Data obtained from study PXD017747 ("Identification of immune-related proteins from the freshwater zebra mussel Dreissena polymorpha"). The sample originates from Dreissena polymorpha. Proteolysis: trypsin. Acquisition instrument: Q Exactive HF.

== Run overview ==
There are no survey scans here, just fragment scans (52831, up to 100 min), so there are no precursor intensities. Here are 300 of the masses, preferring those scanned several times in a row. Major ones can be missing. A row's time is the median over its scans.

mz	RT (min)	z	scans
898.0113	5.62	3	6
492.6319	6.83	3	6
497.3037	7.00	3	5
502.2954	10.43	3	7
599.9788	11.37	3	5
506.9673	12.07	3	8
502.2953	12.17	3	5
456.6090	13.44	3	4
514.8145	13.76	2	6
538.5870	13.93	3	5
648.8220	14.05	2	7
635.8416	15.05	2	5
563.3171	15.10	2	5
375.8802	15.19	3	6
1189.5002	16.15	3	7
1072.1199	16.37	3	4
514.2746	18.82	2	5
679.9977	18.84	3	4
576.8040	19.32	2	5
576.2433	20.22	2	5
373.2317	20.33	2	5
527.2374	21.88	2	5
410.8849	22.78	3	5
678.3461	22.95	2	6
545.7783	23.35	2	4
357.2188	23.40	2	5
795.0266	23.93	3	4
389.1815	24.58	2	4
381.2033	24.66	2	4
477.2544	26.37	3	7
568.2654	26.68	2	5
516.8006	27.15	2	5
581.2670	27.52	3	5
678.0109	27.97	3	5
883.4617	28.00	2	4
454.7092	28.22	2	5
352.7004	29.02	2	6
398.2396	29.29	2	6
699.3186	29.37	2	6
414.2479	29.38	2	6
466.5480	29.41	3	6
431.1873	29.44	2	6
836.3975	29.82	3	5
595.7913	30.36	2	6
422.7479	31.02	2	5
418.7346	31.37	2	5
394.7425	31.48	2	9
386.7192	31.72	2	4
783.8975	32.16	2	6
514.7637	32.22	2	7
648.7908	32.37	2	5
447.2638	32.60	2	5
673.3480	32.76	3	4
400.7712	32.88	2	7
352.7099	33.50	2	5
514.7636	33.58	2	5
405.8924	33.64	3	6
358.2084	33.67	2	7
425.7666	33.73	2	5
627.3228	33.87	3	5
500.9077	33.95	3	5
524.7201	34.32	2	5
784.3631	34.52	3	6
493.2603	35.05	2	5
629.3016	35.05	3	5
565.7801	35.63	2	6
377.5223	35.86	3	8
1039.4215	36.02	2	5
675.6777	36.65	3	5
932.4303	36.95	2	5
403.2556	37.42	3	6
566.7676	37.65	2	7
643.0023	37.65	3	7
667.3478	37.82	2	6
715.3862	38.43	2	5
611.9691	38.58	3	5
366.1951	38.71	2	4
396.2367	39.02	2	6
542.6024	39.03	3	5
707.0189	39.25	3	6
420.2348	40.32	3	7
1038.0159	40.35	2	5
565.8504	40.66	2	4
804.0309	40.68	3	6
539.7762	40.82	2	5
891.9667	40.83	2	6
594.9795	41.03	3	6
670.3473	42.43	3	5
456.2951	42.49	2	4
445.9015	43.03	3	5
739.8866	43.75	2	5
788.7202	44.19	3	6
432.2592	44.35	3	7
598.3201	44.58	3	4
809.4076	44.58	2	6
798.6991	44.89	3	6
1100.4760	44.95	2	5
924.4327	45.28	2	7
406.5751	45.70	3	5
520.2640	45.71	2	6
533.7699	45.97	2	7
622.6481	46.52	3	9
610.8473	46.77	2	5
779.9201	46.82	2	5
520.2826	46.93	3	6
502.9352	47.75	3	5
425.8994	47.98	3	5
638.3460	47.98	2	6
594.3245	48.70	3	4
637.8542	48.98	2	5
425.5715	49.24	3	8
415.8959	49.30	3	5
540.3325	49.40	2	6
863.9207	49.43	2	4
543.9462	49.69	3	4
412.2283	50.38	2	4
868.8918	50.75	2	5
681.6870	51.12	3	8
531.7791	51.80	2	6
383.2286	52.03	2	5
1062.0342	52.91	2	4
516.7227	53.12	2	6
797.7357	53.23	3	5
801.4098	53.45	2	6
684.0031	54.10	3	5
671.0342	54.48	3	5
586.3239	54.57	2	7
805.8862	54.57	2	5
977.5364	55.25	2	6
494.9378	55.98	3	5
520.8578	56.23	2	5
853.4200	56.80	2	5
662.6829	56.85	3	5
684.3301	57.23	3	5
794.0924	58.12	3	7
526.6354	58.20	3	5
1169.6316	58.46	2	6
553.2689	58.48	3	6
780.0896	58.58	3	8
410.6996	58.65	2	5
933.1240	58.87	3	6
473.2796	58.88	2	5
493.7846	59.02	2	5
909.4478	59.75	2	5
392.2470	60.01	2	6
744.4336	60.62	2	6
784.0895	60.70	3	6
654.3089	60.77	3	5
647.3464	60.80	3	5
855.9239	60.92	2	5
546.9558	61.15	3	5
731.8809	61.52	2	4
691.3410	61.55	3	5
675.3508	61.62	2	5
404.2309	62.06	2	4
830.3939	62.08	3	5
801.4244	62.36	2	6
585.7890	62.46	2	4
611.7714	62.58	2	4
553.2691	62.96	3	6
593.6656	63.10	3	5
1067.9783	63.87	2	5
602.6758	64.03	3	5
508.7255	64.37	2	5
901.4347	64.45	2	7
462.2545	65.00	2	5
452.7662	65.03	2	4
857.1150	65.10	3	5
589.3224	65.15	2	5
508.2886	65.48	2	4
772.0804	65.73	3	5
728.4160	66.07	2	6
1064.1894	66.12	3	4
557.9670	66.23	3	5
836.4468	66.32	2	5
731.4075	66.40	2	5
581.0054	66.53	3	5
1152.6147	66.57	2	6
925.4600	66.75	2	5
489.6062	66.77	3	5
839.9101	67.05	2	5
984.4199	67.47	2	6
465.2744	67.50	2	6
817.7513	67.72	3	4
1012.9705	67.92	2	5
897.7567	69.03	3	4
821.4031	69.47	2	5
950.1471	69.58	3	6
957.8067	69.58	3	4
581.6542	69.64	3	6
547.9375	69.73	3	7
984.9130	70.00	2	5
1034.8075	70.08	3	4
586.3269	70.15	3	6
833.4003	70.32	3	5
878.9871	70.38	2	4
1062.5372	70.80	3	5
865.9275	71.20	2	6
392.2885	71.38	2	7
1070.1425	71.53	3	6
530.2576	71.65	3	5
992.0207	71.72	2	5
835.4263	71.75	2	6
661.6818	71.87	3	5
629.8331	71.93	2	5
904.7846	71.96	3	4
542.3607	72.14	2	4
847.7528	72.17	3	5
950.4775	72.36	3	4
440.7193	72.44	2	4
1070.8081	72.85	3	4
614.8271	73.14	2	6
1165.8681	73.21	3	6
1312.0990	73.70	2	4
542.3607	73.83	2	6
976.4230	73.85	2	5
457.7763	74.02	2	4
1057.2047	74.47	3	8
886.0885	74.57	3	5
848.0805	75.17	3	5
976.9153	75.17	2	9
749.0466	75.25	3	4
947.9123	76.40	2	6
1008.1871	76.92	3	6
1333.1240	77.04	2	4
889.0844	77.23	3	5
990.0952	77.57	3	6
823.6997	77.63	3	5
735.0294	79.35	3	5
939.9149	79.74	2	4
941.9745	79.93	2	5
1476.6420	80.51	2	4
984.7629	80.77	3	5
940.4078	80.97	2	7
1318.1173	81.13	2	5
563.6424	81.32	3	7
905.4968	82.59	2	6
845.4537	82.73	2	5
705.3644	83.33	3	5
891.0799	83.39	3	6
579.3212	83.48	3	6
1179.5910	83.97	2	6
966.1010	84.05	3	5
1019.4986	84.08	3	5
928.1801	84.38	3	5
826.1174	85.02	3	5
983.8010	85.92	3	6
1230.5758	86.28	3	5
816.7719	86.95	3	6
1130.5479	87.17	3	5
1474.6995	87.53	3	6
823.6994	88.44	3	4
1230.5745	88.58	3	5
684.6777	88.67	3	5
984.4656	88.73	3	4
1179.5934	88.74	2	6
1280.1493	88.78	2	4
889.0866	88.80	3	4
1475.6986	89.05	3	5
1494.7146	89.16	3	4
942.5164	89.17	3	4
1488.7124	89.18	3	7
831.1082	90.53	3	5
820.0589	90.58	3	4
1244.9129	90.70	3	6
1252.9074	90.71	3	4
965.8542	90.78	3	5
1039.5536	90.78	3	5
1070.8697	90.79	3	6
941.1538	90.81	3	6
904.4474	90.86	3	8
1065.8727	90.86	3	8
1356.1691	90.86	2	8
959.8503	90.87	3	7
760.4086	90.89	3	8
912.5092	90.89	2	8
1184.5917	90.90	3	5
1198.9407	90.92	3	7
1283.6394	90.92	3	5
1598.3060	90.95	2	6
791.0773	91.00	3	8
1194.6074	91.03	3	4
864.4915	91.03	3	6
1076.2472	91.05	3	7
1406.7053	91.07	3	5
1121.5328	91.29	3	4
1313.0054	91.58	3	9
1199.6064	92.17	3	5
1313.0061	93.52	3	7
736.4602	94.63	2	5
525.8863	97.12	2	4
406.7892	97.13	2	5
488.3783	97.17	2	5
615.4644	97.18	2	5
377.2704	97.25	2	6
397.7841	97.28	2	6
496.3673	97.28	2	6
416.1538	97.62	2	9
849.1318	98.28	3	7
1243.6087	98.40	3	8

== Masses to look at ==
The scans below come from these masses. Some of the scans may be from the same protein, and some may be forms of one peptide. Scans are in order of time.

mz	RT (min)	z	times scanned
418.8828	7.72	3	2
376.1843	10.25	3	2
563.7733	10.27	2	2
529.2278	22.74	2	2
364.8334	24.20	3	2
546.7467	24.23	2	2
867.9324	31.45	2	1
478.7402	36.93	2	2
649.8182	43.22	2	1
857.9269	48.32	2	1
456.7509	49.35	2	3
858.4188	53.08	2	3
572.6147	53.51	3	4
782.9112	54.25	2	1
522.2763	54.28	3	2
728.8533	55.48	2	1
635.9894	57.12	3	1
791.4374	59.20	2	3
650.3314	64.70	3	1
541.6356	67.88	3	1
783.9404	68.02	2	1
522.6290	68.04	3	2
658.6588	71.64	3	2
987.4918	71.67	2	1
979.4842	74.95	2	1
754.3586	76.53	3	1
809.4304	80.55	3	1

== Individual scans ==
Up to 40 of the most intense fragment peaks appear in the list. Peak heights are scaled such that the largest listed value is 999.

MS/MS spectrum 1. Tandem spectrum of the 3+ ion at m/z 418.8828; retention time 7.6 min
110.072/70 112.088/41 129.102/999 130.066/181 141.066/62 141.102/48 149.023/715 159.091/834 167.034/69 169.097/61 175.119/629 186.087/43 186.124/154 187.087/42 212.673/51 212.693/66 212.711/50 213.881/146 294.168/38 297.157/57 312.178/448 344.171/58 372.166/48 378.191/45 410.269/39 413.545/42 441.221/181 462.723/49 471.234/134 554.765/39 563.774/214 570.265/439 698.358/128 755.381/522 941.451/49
What each peak is:
y1: 175.119
y2: 312.178
y3: 441.221
y4: 570.265
y5: 698.358
y6: 755.381
y6++: 378.191
y7: 941.451
y7++: 471.234
y10++: 563.774
b2: 186.124
y2-H2O: 294.168
y7-NH3++: 462.723
y10-H2O++: 554.765
b2-NH3: 169.097
b4-NH3: 297.157
int GGA: 186.087
int GGAW: 372.166
imm(H): 110.072
imm(R-NH3): 112.088
imm(W): 159.091
Leading candidate: KGGAWGKEEHR (near certain, 99%)
Protein: Galectin (DPMN_087444, A0A9D4KST6)

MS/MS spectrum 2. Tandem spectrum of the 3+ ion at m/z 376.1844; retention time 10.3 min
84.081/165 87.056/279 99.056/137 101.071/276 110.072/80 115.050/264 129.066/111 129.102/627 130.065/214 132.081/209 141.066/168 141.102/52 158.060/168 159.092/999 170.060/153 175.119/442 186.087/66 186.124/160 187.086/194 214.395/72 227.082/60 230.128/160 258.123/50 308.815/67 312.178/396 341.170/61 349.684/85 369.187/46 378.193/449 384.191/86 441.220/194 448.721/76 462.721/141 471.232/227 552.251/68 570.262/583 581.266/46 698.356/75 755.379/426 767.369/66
Compared with scan 1, this peptide measures about 128.10 Da lighter. Shared peaks include that scan's y1, y2, y3, y4, y5, y6, y6++ and y7++.
What each peak is:
y1: 175.119
y2: 312.178
y3: 441.220
y4: 570.262
y5: 698.356
y5++: 349.684
y6: 755.379
y6++: 378.193
y7++: 471.232
b2: 115.050
b3: 186.087
y4-H2O: 552.251
y5-NH3++: 341.170
y6-H2O++: 369.187
y7-NH3++: 462.721
a2: 87.056
int GA-CO: 101.071
int GA: 129.066
int GK: 186.124
int AW-CO: 230.128
int AW: 258.123
imm(K-NH3): 84.081
imm(H): 110.072
imm(W): 159.092
Leading candidate: GGAWGKEEHR (near certain, 99%)
Protein: Galectin (DPMN_087444, A0A9D4KST6)

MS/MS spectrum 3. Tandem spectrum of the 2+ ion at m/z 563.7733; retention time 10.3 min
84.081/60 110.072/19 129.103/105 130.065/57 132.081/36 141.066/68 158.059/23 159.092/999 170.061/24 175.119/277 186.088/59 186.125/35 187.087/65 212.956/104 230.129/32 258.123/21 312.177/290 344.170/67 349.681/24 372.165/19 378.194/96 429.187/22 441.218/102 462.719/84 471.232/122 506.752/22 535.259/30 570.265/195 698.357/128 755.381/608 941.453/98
Same neutral mass as scan 2, at another charge and at about the same time. Recurring here: that scan's y2, y3, y4, y5, y5++, y6, y6++ and y7++.
What each peak is:
y1: 175.119
y2: 312.177
y3: 441.218
y4: 570.265
y5: 698.357
y5++: 349.681
y6: 755.381
y6++: 378.194
y7: 941.453
y7++: 471.232
y8++: 506.752
y9++: 535.259
b3: 186.088
b4: 372.165
b5: 429.187
y7-NH3++: 462.719
a4: 344.170
int GK: 186.125
int AW-CO: 230.129
int AW: 258.123
imm(K-NH3): 84.081
imm(H): 110.072
imm(W): 159.092
Leading candidate: GGAWGKEEHR (near certain, 99%)
Protein: Galectin (DPMN_087444, A0A9D4KST6)

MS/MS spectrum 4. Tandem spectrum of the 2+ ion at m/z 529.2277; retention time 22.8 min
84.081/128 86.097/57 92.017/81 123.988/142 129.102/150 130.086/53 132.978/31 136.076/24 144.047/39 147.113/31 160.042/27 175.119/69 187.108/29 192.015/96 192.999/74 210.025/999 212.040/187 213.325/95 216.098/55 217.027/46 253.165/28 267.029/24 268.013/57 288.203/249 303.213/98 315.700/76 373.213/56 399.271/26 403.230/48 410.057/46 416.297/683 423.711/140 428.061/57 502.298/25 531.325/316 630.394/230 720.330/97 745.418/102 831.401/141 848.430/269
What each peak is: none made
Leading candidate: unidentified

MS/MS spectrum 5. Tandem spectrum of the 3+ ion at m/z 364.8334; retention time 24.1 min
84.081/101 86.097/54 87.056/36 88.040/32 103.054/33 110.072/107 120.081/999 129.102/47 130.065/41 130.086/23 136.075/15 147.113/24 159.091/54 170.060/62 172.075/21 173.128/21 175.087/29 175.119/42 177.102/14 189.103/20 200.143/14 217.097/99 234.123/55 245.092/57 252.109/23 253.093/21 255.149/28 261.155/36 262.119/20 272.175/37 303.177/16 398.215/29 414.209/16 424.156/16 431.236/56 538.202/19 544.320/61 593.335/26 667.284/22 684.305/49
What each peak is:
y1: 147.113
y2: 261.155
y3: 398.215
y6: 684.305
b2: 262.119
y1-H2O: 129.102
y1-NH3: 130.086
y6-NH3: 667.284
b2-NH3: 245.092
a2: 234.123
int HN: 252.109
int DH: 253.093
int GNDH: 424.156
imm(K-NH3): 84.081
imm(N): 87.056
imm(D): 88.040
imm(H): 110.072
imm(F): 120.081
Leading candidate: FNFGNDHNK (near certain, 99%)
Protein: Galectin (DPMN_087444, A0A9D4KST6)

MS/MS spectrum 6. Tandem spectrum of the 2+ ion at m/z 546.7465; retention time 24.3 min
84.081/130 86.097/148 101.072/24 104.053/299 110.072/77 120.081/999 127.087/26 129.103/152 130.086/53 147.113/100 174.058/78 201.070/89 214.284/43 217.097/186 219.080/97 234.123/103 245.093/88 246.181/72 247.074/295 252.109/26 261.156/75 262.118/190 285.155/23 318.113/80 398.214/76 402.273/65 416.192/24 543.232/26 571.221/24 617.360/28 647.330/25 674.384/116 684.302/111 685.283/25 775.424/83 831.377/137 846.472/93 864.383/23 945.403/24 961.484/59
The same neutral mass as scan 5, at another charge and at about the same time. The peaks in common include scan 5's b2, y1, y2, y3 and y6.
What each peak is:
y1: 147.113
y2: 261.156
y3: 398.214
y6: 684.302
y7: 831.377
y7++: 416.192
y8: 945.403
b2: 262.118
y1-H2O: 129.103
y1-NH3: 130.086
b2-NH3: 245.093
a2: 234.123
int HN: 252.109
imm(K-NH3): 84.081
imm(H): 110.072
imm(F): 120.081
Leading candidate: FNFGNDHNK (near certain, 99%)
Protein: Galectin (DPMN_087444, A0A9D4KST6)
Likely interfering peptide: MDATGSQGVVK (2+), giving y2 246.181, b2 247.074, b3 318.113, y4 402.273, y6 617.360, y7 674.384, y9 846.472

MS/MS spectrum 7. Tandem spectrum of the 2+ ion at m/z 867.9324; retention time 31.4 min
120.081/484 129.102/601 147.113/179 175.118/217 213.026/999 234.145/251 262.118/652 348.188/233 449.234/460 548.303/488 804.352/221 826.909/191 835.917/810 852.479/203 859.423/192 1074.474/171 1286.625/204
What each peak is:
y1: 147.113
y2: 234.145
y3: 348.188
y4: 449.234
y5: 548.303
b2: 262.118
b9: 1074.474
b11: 1286.625
y1-H2O: 129.102
prec-NH3++: 859.423
imm(F): 120.081
Leading candidate: FNFGNDHNKIVTNSK (near certain, 99%)
Protein: Galectin (DPMN_087444, A0A9D4KST6)

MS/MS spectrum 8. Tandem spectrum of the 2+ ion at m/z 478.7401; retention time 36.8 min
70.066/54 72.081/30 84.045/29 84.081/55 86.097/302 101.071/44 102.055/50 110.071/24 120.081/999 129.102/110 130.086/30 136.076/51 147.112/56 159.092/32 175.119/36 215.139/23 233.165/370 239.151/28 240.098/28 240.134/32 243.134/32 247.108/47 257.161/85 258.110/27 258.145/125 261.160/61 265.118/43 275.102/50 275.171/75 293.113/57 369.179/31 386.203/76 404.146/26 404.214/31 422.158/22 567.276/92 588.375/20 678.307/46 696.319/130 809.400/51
What each peak is:
y1: 147.112
y2: 275.171
y3: 404.214
y4: 567.276
y5: 696.319
y6: 809.400
b2: 261.160
y1-H2O: 129.102
y1-NH3: 130.086
y2-H2O: 257.161
y2-NH3: 258.145
y3-H2O: 386.203
y5-H2O: 678.307
a2: 233.165
int LE-CO: 215.139
int EQ-H2O: 240.098
int LE: 243.134
int EQ: 258.110
int EY-CO: 265.118
int EY-H2O: 275.102
int EY: 293.113
int EYE-H2O: 404.146
int EYE: 422.158
imm(E-H2O): 84.045
imm(K-NH3): 84.081
imm(L/I): 86.097
imm(Q): 101.071
imm(E): 102.055
imm(F): 120.081
imm(Y): 136.076
Leading candidate: FLEYEQK (near certain, 99%)
Protein: Galectin (DPMN_087444, A0A9D4KST6)

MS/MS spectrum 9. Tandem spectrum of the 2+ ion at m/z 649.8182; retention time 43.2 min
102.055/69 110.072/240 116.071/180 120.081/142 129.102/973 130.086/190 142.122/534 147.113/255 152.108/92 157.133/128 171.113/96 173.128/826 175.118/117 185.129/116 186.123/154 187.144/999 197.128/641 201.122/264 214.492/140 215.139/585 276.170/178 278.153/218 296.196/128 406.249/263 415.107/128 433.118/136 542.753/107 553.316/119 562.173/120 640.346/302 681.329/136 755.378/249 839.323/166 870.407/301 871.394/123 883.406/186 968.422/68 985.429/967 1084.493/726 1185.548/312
What each peak is:
y1: 147.113
y2: 278.153
y3: 406.249
y4: 553.316
y5: 640.346
y6: 755.378
y7: 870.407
y8: 985.429
y9: 1084.493
y9++: 542.753
y10: 1185.548
b2: 215.139
y1-H2O: 129.102
y1-NH3: 130.086
b2-H2O: 197.128
b3-H2O: 296.196
a2: 187.144
int TV-CO: 173.128
int TV: 201.122
int FK: 276.170
int DDDS: 433.118
imm(F): 120.081
Leading candidate: ITVDDDSFKMK (near certain, 99%)
Protein: Galectin (DPMN_087444, A0A9D4KST6)

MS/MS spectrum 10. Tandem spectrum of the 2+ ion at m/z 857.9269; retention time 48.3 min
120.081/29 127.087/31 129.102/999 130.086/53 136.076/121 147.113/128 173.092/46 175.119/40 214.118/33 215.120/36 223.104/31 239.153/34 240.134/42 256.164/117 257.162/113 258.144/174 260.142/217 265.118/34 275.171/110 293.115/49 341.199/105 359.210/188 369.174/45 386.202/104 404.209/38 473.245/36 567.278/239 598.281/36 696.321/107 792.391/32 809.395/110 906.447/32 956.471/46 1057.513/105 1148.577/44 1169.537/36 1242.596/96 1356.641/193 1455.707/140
Compared with scan 8, this peptide measures about 758.37 Da heavier. Shared peaks include that scan's y1, y2, y3, y4, y5 and y6.
What each peak is:
y1: 147.113
y2: 275.171
y3: 404.209
y4: 567.278
y5: 696.321
y6: 809.395
y7: 956.471
y8: 1057.513
y10: 1242.596
y11: 1356.641
y12: 1455.707
b2: 260.142
b3: 359.210
b8: 906.447
b10: 1148.577
y1-H2O: 129.102
y1-NH3: 130.086
y2-H2O: 257.162
y2-NH3: 258.144
y3-H2O: 386.202
b3-H2O: 341.199
int VN: 214.118
int EY-CO: 265.118
int EY: 293.115
imm(F): 120.081
imm(Y): 136.076
Leading candidate: MKVNGQTFLEYEQK (near certain, 99%)
Protein: Galectin (DPMN_087444, A0A9D4KST6)

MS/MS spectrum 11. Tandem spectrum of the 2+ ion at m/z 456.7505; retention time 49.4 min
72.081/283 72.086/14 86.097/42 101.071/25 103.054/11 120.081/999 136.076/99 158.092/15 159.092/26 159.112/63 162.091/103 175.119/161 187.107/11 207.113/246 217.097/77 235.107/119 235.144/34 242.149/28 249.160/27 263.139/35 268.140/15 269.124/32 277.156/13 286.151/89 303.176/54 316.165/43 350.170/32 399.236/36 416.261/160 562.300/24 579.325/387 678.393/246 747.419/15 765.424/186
What each peak is:
y1: 175.119
y2: 303.176
y3: 416.261
y4: 579.325
y5: 678.393
y6: 765.424
b2: 235.107
y1-NH3: 158.092
y2-NH3: 286.151
y3-NH3: 399.236
y4-NH3: 562.300
y6-H2O: 747.419
b2-H2O: 217.097
b3-H2O: 316.165
a2: 207.113
int SV-CO: 159.112
int SV: 187.107
int VY-CO: 235.144
int LQ: 242.149
int YL-CO: 249.160
int VY: 263.139
int YL: 277.156
int SVY: 350.170
imm(V): 72.081
imm(L/I): 86.097
imm(Q): 101.071
imm(F): 120.081
imm(Y): 136.076
Leading candidate: FSVYLQR (near certain, 99%)
Protein: Galectin (DPMN_087444, A0A9D4KST6)

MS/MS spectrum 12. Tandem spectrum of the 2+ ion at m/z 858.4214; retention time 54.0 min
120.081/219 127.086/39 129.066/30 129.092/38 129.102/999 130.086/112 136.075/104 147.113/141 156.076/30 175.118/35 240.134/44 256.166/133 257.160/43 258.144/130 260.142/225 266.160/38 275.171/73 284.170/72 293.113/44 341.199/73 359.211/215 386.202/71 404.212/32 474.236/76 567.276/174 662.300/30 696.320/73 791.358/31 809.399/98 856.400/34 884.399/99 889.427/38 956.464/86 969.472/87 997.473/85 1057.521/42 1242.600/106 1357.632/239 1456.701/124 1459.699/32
Against scan 10, the neutral mass is about 0.99 Da heavier. Shared peaks include that scan's y2, y3, y4, y5, y6, y7, y8 and y10. Shifted by that mass: that scan's y11 to 1357.632, y12 to 1456.701.
What each peak is:
y1: 147.113
y2: 275.171
y3: 404.212
y4: 567.276
y5: 696.320
y6: 809.399
y7: 956.464
y8: 1057.521
y10: 1242.600
y11: 1357.632
y12: 1456.701
b2: 260.142
b3: 359.211
b4: 474.236
y1-H2O: 129.102
y1-NH3: 130.086
y2-H2O: 257.160
y2-NH3: 258.144
y3-H2O: 386.202
b3-H2O: 341.199
b8-H2O: 889.427
int EY: 293.113
imm(F): 120.081
imm(Y): 136.075
Leading candidate: MKVN[+0.9840]GQTFLEYEQK (near certain, 99%)
Protein: Galectin (DPMN_087444, A0A9D4KST6)

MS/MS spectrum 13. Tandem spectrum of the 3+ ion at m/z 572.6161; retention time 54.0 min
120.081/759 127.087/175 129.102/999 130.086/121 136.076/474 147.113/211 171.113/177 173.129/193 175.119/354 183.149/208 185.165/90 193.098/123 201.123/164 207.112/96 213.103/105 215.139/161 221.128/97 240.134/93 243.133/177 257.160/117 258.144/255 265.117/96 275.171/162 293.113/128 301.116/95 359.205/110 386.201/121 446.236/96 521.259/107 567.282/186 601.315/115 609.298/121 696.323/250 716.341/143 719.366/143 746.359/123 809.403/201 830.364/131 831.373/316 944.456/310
The same neutral mass as scan 12, in a different charge state and at about the same time. Recurring here: scan 12's b3, y1, y2, y4, y5 and y6.
What each peak is:
y1: 147.113
y2: 275.171
y4: 567.282
y5: 696.323
y6: 809.403
b3: 359.205
y1-H2O: 129.102
y1-NH3: 130.086
y2-H2O: 257.160
y2-NH3: 258.144
y3-H2O: 386.201
int N[+0.9840]GQ: 301.116
imm(F): 120.081
imm(Y): 136.076
Leading candidate: MKVN[+0.9840]GQTFLEYEQK (likely, 80%); or MKVNGQ[+0.9840]TFLEYEQK (long shot, 5%)
The doubt is over which residue is modified.
Protein: Galectin (DPMN_087444, A0A9D4KST6)

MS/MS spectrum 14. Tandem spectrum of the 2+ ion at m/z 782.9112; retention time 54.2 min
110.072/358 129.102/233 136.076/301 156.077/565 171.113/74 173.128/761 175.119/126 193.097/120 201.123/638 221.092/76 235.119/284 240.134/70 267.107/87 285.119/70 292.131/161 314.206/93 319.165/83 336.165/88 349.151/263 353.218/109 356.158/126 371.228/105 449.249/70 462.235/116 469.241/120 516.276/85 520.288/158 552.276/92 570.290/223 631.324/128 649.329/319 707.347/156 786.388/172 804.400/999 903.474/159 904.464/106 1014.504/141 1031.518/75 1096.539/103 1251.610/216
What each peak is:
y1: 156.077
y2: 285.119
y3: 356.158
y4: 469.241
y5: 570.290
y6: 707.347
y7: 804.400
y8: 903.474
y9: 1031.518
y11: 1251.610
b2: 201.123
b3: 314.206
b4: 371.228
y2-H2O: 267.107
y5-H2O: 552.276
y7-H2O: 786.388
y9-NH3: 1014.504
b4-H2O: 353.218
a2: 173.128
int IG: 171.113
int GY-CO: 193.097
int GY: 221.092
int PH: 235.119
int YQ: 292.131
int PHT: 336.165
int GYQ: 349.151
int PHTL: 449.249
int IGYQ: 462.235
int PHTLA: 520.288
int PHTLAE: 649.329
imm(H): 110.072
imm(Y): 136.076
Leading candidate: SLIGYQVPHTLAEH (near certain, 99%)
Protein: Uncharacterized protein (DPMN_176338, A0A9D4E9Q6)

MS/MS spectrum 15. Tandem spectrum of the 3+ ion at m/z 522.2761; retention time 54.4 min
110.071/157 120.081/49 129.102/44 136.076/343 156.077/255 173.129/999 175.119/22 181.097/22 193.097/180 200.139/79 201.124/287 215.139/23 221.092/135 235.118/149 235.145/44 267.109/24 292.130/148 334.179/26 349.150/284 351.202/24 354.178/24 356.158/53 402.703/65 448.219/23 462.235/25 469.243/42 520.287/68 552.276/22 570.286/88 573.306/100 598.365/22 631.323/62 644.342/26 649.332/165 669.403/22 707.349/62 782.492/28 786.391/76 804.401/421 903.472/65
The same neutral mass as scan 14, at another charge and at about the same time. Shared peaks include scan 14's b2, y1, y3, y4, y5, y6, y7 and y8.
What each peak is:
y1: 156.077
y3: 356.158
y4: 469.243
y5: 570.286
y6: 707.349
y6++: 354.178
y7: 804.401
y7++: 402.703
y8: 903.472
b2: 201.124
y2-H2O: 267.109
y5-H2O: 552.276
y7-H2O: 786.391
b6-H2O: 644.342
a2: 173.129
int GY-CO: 193.097
int TL: 215.139
int GY: 221.092
int PH: 235.118
int YQ: 292.130
int IGY: 334.179
int GYQ: 349.150
int GYQV: 448.219
int IGYQ: 462.235
int PHTLA: 520.287
int PHTLAE: 649.332
imm(H): 110.071
imm(Y): 136.076
Leading candidate: SLIGYQVPHTLAEH (near certain, 99%)
Protein: Uncharacterized protein (DPMN_176338, A0A9D4E9Q6)

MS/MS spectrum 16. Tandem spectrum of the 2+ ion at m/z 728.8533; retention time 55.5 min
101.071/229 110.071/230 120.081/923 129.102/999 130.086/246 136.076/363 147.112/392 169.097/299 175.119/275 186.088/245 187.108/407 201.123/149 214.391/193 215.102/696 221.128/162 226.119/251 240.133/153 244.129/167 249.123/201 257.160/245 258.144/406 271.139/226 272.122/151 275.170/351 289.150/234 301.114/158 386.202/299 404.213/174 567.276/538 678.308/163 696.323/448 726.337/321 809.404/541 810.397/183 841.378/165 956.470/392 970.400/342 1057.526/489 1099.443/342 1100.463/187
Against scan 12, this peptide measures about 259.14 Da lighter. The peaks in common include that scan's y1, y2, y3, y4, y5, y6, y7 and y8. Moved by the same mass: that scan's b4 to 215.102 (b2 here).
What each peak is:
y1: 147.112
y2: 275.170
y3: 404.213
y4: 567.276
y5: 696.323
y6: 809.404
y7: 956.470
y8: 1057.526
b2: 215.102
b3: 272.122
y1-H2O: 129.102
y1-NH3: 130.086
y2-H2O: 257.160
y2-NH3: 258.144
y3-H2O: 386.202
y5-H2O: 678.308
a2: 187.108
a3: 244.129
int GQ: 186.088
int TF-CO: 221.128
int TF: 249.123
int N[+0.9840]GQ: 301.114
imm(Q): 101.071
imm(F): 120.081
imm(Y): 136.076
Leading candidate: VN[+0.9840]GQTFLEYEQK (near certain, 99%)
Protein: Galectin (DPMN_087444, A0A9D4KST6)

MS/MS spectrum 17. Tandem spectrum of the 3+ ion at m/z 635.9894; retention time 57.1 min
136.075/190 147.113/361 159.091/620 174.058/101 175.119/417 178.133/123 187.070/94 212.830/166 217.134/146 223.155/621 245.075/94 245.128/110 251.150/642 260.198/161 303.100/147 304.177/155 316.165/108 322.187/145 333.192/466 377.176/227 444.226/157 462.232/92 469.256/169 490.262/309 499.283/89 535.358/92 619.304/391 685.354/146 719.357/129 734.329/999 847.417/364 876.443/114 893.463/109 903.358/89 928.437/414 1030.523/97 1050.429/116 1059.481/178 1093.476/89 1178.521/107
What each peak is:
y1: 147.113
y2: 260.198
y4: 535.358
y7: 893.463
y8: 1030.523
y11++: 719.357
b2: 251.150
b3: 322.187
b4: 469.256
b7: 876.443
b3-H2O: 304.177
a2: 223.155
int AFP: 316.165
imm(Y): 136.075
Leading candidate: HLAFPFYHDQDFKIK (very likely, 90%)
Protein: Galectin (DPMN_087444, A0A9D4KST6)
Likely interfering peptide: KQELGEQDMIDELSDR (3+), giving y1 175.119, y3 377.176, y4 490.262, b4 499.283, y5 619.304, b6 685.354, y6 734.329, y7 847.417, b8 928.437, b9 1059.481, y9 1093.476

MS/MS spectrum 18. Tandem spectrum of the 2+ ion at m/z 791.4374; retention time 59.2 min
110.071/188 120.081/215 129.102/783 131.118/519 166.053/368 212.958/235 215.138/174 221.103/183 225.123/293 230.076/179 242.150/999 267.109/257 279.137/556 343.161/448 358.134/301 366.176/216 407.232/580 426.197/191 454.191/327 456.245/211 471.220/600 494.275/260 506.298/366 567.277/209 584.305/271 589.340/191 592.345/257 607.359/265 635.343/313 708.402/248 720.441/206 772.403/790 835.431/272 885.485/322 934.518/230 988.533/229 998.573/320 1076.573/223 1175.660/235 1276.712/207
What each peak is:
y1: 166.053
y2: 279.137
y3: 407.232
y4: 506.298
y5: 635.343
y6: 772.403
y7: 885.485
y8: 998.573
b2: 242.150
b4: 471.220
b5: 584.305
b9: 1076.573
y2-CH4SO: 215.138
y6-CH4SO: 708.402
b2-NH3: 225.123
b4-NH3: 454.191
b5-NH3: 567.277
int ND: 230.076
int HE: 267.109
int NDI: 343.161
int QND: 358.134
int HEV: 366.176
int NDIL: 456.245
int HEVK: 494.275
imm(H): 110.071
Leading candidate: IQNDILIHEVKLM[+15.9949] (near certain, 99%)
Protein: Galectin (DPMN_087444, A0A9D4KST6)

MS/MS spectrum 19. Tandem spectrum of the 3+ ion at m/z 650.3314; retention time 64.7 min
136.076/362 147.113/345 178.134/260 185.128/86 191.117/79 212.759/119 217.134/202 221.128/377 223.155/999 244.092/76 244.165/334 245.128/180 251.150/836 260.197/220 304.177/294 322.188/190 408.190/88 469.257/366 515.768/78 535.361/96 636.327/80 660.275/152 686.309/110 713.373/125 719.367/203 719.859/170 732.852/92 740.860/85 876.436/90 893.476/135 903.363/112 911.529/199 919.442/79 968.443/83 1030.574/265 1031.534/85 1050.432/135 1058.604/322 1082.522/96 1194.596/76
What each peak is: none made
Leading candidate: unassigned

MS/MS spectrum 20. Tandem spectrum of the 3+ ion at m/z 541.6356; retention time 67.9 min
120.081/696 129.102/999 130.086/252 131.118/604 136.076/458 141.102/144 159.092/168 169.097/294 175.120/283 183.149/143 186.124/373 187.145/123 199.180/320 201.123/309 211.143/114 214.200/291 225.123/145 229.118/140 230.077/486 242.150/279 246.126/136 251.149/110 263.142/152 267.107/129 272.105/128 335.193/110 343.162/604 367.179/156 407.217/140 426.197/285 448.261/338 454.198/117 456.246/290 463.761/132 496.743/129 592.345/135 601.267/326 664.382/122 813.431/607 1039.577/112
Compared with scan 18, this peptide measures about 41.02 Da heavier. Recurring here: that scan's b2. Shifted by that mass: scan 18's y3 to 448.261, y6 to 813.431, y8 to 1039.577.
What each peak is:
y2: 263.142
y3: 448.261
y6: 813.431
y6++: 407.217
y7++: 463.761
y8: 1039.577
b2: 242.150
b2-NH3: 225.123
b4-NH3: 454.198
Leading candidate: IQNDILIHEVK[+57.0215]LM (likely, 75%); or IQNDILIH[+57.0215]EVKLM (long shot, 10%)
The doubt is over which residue is modified.
Protein: Galectin (DPMN_087444, A0A9D4KST6)

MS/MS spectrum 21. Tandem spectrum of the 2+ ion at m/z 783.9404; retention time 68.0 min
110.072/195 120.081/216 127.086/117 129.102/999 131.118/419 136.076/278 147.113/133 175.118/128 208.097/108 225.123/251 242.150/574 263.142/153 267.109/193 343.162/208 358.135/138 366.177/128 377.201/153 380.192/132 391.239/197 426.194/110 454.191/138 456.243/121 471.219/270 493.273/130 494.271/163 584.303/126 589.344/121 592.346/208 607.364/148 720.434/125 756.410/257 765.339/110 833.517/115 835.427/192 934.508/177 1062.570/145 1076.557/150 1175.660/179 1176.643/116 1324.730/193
What each peak is:
y2: 263.142
y3: 391.239
y6: 756.410
y11: 1324.730
b2: 242.150
b4: 471.219
b5: 584.303
b2-NH3: 225.123
b4-NH3: 454.191
int NDI: 343.162
int QND: 358.135
int HEV: 366.177
int IHE: 380.192
int NDIL: 456.243
int LIHE: 493.273
int HEVK: 494.271
imm(H): 110.072
Leading candidate: IQNDILIHEVKLM via the M+1 peak (near certain, 99%)
Protein: Galectin (DPMN_087444, A0A9D4KST6)

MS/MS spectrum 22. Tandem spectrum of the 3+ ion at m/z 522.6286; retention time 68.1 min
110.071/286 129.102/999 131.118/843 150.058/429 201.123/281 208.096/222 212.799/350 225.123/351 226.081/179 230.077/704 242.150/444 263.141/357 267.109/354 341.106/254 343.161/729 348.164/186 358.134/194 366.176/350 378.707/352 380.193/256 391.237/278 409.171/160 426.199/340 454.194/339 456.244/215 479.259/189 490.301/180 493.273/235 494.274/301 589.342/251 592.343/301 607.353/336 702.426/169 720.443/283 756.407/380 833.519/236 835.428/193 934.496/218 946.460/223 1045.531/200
Relative to scan 18, this peptide measures about 16.00 Da lighter. Recurring here: scan 18's b2. Moved by the same mass: that scan's y1 to 150.058, y2 to 263.141, y3 to 391.237, y4 to 490.301, y6 to 756.407.
What each peak is:
y1: 150.058
y2: 263.141
y3: 391.237
y4: 490.301
y6: 756.407
y6++: 378.707
b2: 242.150
b2-NH3: 225.123
b4-NH3: 454.194
int NDI: 343.161
int HEV-H2O: 348.164
int QND: 358.134
int HEV: 366.176
int IHE: 380.193
int NDIL: 456.244
int IHEV: 479.259
int LIHE: 493.273
int HEVK: 494.274
imm(H): 110.071
Leading candidate: IQNDILIHEVKLM (near certain, 99%)
Protein: Galectin (DPMN_087444, A0A9D4KST6)

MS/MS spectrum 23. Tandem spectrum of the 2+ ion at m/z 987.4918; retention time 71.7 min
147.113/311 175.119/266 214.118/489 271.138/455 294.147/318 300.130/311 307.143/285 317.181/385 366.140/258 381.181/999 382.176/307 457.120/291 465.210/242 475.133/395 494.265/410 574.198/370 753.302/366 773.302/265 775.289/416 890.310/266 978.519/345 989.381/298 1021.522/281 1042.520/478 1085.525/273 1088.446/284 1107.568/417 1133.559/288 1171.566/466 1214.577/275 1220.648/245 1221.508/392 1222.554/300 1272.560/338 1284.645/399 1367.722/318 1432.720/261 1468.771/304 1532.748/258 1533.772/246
What each peak is: none made
Leading candidate: no peptide assigned

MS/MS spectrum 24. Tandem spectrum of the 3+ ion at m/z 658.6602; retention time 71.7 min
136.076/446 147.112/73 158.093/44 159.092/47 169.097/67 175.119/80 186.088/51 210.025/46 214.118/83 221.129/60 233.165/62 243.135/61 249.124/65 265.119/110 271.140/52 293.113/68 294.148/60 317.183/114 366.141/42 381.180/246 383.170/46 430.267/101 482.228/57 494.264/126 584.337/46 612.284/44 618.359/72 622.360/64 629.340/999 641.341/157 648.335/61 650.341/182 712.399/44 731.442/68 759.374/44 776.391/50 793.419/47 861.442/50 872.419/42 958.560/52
What each peak is:
y1: 147.112
y2: 294.148
y3: 381.180
y4: 494.264
y6: 793.419
b2: 214.118
b3: 271.140
y3-CH4SO: 317.183
y4-CH4SO: 430.267
y5-NH3: 648.335
y6-NH3: 776.391
b8-NH3: 872.419
imm(Y): 136.076
Leading candidate: VNGQTFLEYEQK[+43.0058]LSM[+15.9949]K (toss-up, 40%)
Protein: Galectin (DPMN_087444, A0A9D4KST6), if the peptide is right

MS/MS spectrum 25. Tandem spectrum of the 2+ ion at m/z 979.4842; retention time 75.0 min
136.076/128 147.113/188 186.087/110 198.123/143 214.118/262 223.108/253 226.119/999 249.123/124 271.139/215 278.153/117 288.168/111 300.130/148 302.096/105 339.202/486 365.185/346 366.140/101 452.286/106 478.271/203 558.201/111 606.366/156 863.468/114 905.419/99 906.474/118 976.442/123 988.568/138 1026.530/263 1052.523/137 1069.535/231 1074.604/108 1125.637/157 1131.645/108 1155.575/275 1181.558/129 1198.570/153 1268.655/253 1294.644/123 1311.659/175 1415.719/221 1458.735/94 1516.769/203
What each peak is: none made
Leading candidate: not identified

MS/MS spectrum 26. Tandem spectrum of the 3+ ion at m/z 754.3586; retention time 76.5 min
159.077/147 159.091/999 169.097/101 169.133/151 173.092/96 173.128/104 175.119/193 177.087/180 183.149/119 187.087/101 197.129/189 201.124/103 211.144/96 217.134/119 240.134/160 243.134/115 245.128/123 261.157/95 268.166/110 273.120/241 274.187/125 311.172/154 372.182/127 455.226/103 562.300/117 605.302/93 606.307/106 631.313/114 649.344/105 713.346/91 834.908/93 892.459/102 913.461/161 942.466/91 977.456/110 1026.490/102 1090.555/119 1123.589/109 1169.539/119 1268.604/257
What each peak is:
y2: 177.087
b2: 197.129
b3: 268.166
b12: 1268.604
y2-H2O: 159.077
b6-NH3++: 261.157
a2: 169.133
int PAA: 240.134
int PAAA: 311.172
imm(W): 159.091
Leading candidate: VPAAAKEEDDELKELEMWAS (very likely, 90%)
Protein: Uncharacterized protein (DPMN_174093, A0A9D4E445)

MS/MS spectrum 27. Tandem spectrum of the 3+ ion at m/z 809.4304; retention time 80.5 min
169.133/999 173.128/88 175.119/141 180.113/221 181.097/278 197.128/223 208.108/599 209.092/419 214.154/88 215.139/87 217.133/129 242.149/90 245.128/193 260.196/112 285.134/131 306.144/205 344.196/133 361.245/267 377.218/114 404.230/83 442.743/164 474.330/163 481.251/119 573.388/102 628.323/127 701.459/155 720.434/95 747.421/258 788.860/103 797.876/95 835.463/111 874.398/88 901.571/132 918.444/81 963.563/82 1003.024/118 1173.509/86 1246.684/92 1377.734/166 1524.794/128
What each peak is:
y2: 260.196
y3: 361.245
y4: 474.330
y5: 573.388
y6: 701.459
y8: 901.571
y11: 1246.684
y12: 1377.734
y13: 1524.794
y17++: 1003.024
b2-H2O: 208.108
b2-NH3: 209.092
b3-NH3: 306.144
b4-H2O: 404.230
b7-H2O: 747.421
b8-H2O++: 442.743
b14-H2O++: 797.876
b16-H2O++: 918.444
int PV-CO: 169.133
int PV: 197.128
int IQ-CO: 214.154
int IT: 215.139
int PF-CO: 217.133
int IQ: 242.149
int PF: 245.128
int HF: 285.134
int VPF: 344.196
int PFVHF: 628.323
Leading candidate: QPPVPFVHFMDTESIQVITIK (near certain, 99%)
Protein: Galectin (DPMN_087444, A0A9D4KST6)

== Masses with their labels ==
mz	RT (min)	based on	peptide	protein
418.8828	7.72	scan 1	KGGAWGKEEHR	Galectin (A0A9D4KST6)
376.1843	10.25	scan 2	GGAWGKEEHR	Galectin (A0A9D4KST6)
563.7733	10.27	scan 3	GGAWGKEEHR	Galectin (A0A9D4KST6)
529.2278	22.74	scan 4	unlabelled	-
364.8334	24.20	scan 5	FNFGNDHNK	Galectin (A0A9D4KST6)
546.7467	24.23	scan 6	FNFGNDHNK	Galectin (A0A9D4KST6)
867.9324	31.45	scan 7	FNFGNDHNKIVTNSK	Galectin (A0A9D4KST6)
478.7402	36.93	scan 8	FLEYEQK	Galectin (A0A9D4KST6)
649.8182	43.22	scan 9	ITVDDDSFKMK	Galectin (A0A9D4KST6)
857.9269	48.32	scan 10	MKVNGQTFLEYEQK	Galectin (A0A9D4KST6)
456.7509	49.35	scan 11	FSVYLQR	Galectin (A0A9D4KST6)
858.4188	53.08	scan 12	MKVN[+0.9840]GQTFLEYEQK	Galectin (A0A9D4KST6)
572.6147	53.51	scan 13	MKVN[+0.9840]GQTFLEYEQK (site uncertain)	Galectin (A0A9D4KST6)
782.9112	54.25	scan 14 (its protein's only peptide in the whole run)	SLIGYQVPHTLAEH	Uncharacterized protein (A0A9D4E9Q6) (rests on one peptide)
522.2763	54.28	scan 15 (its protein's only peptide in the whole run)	SLIGYQVPHTLAEH	Uncharacterized protein (A0A9D4E9Q6) (rests on one peptide)
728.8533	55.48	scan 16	VN[+0.9840]GQTFLEYEQK	Galectin (A0A9D4KST6)
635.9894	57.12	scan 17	HLAFPFYHDQDFKIK	Galectin (A0A9D4KST6)
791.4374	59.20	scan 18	IQNDILIHEVKLM[+15.9949]	Galectin (A0A9D4KST6)
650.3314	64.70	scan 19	unlabelled	-
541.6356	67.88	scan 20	IQNDILIHEVK[+57.0215]LM (site uncertain)	Galectin (A0A9D4KST6)
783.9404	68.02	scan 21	IQNDILIHEVKLM via the M+1 peak	Galectin (A0A9D4KST6)
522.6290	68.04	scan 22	IQNDILIHEVKLM	Galectin (A0A9D4KST6)
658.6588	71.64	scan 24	VNGQTFLEYEQK[+43.0058]LSM[+15.9949]K (only a guess)	Galectin (A0A9D4KST6), if the peptide is right
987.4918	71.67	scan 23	unlabelled	-
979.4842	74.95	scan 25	unlabelled	-
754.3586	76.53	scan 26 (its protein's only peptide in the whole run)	VPAAAKEEDDELKELEMWAS	Uncharacterized protein (A0A9D4E445) (rests on one peptide)
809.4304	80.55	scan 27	QPPVPFVHFMDTESIQVITIK	Galectin (A0A9D4KST6)

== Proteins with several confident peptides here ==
- Scans 1, 2, 3, 5, 6, 7, 8, 9, 10, 11, 12, 13, 16, 17, 18, 20, 21, 22 and 27: 12 peptides of Galectin (DPMN_087444, A0A9D4KST6). These scans cover residues 7-27, 37-43, 60-123 and 134-146 of its 146 residues. Scan 24 may belong here too.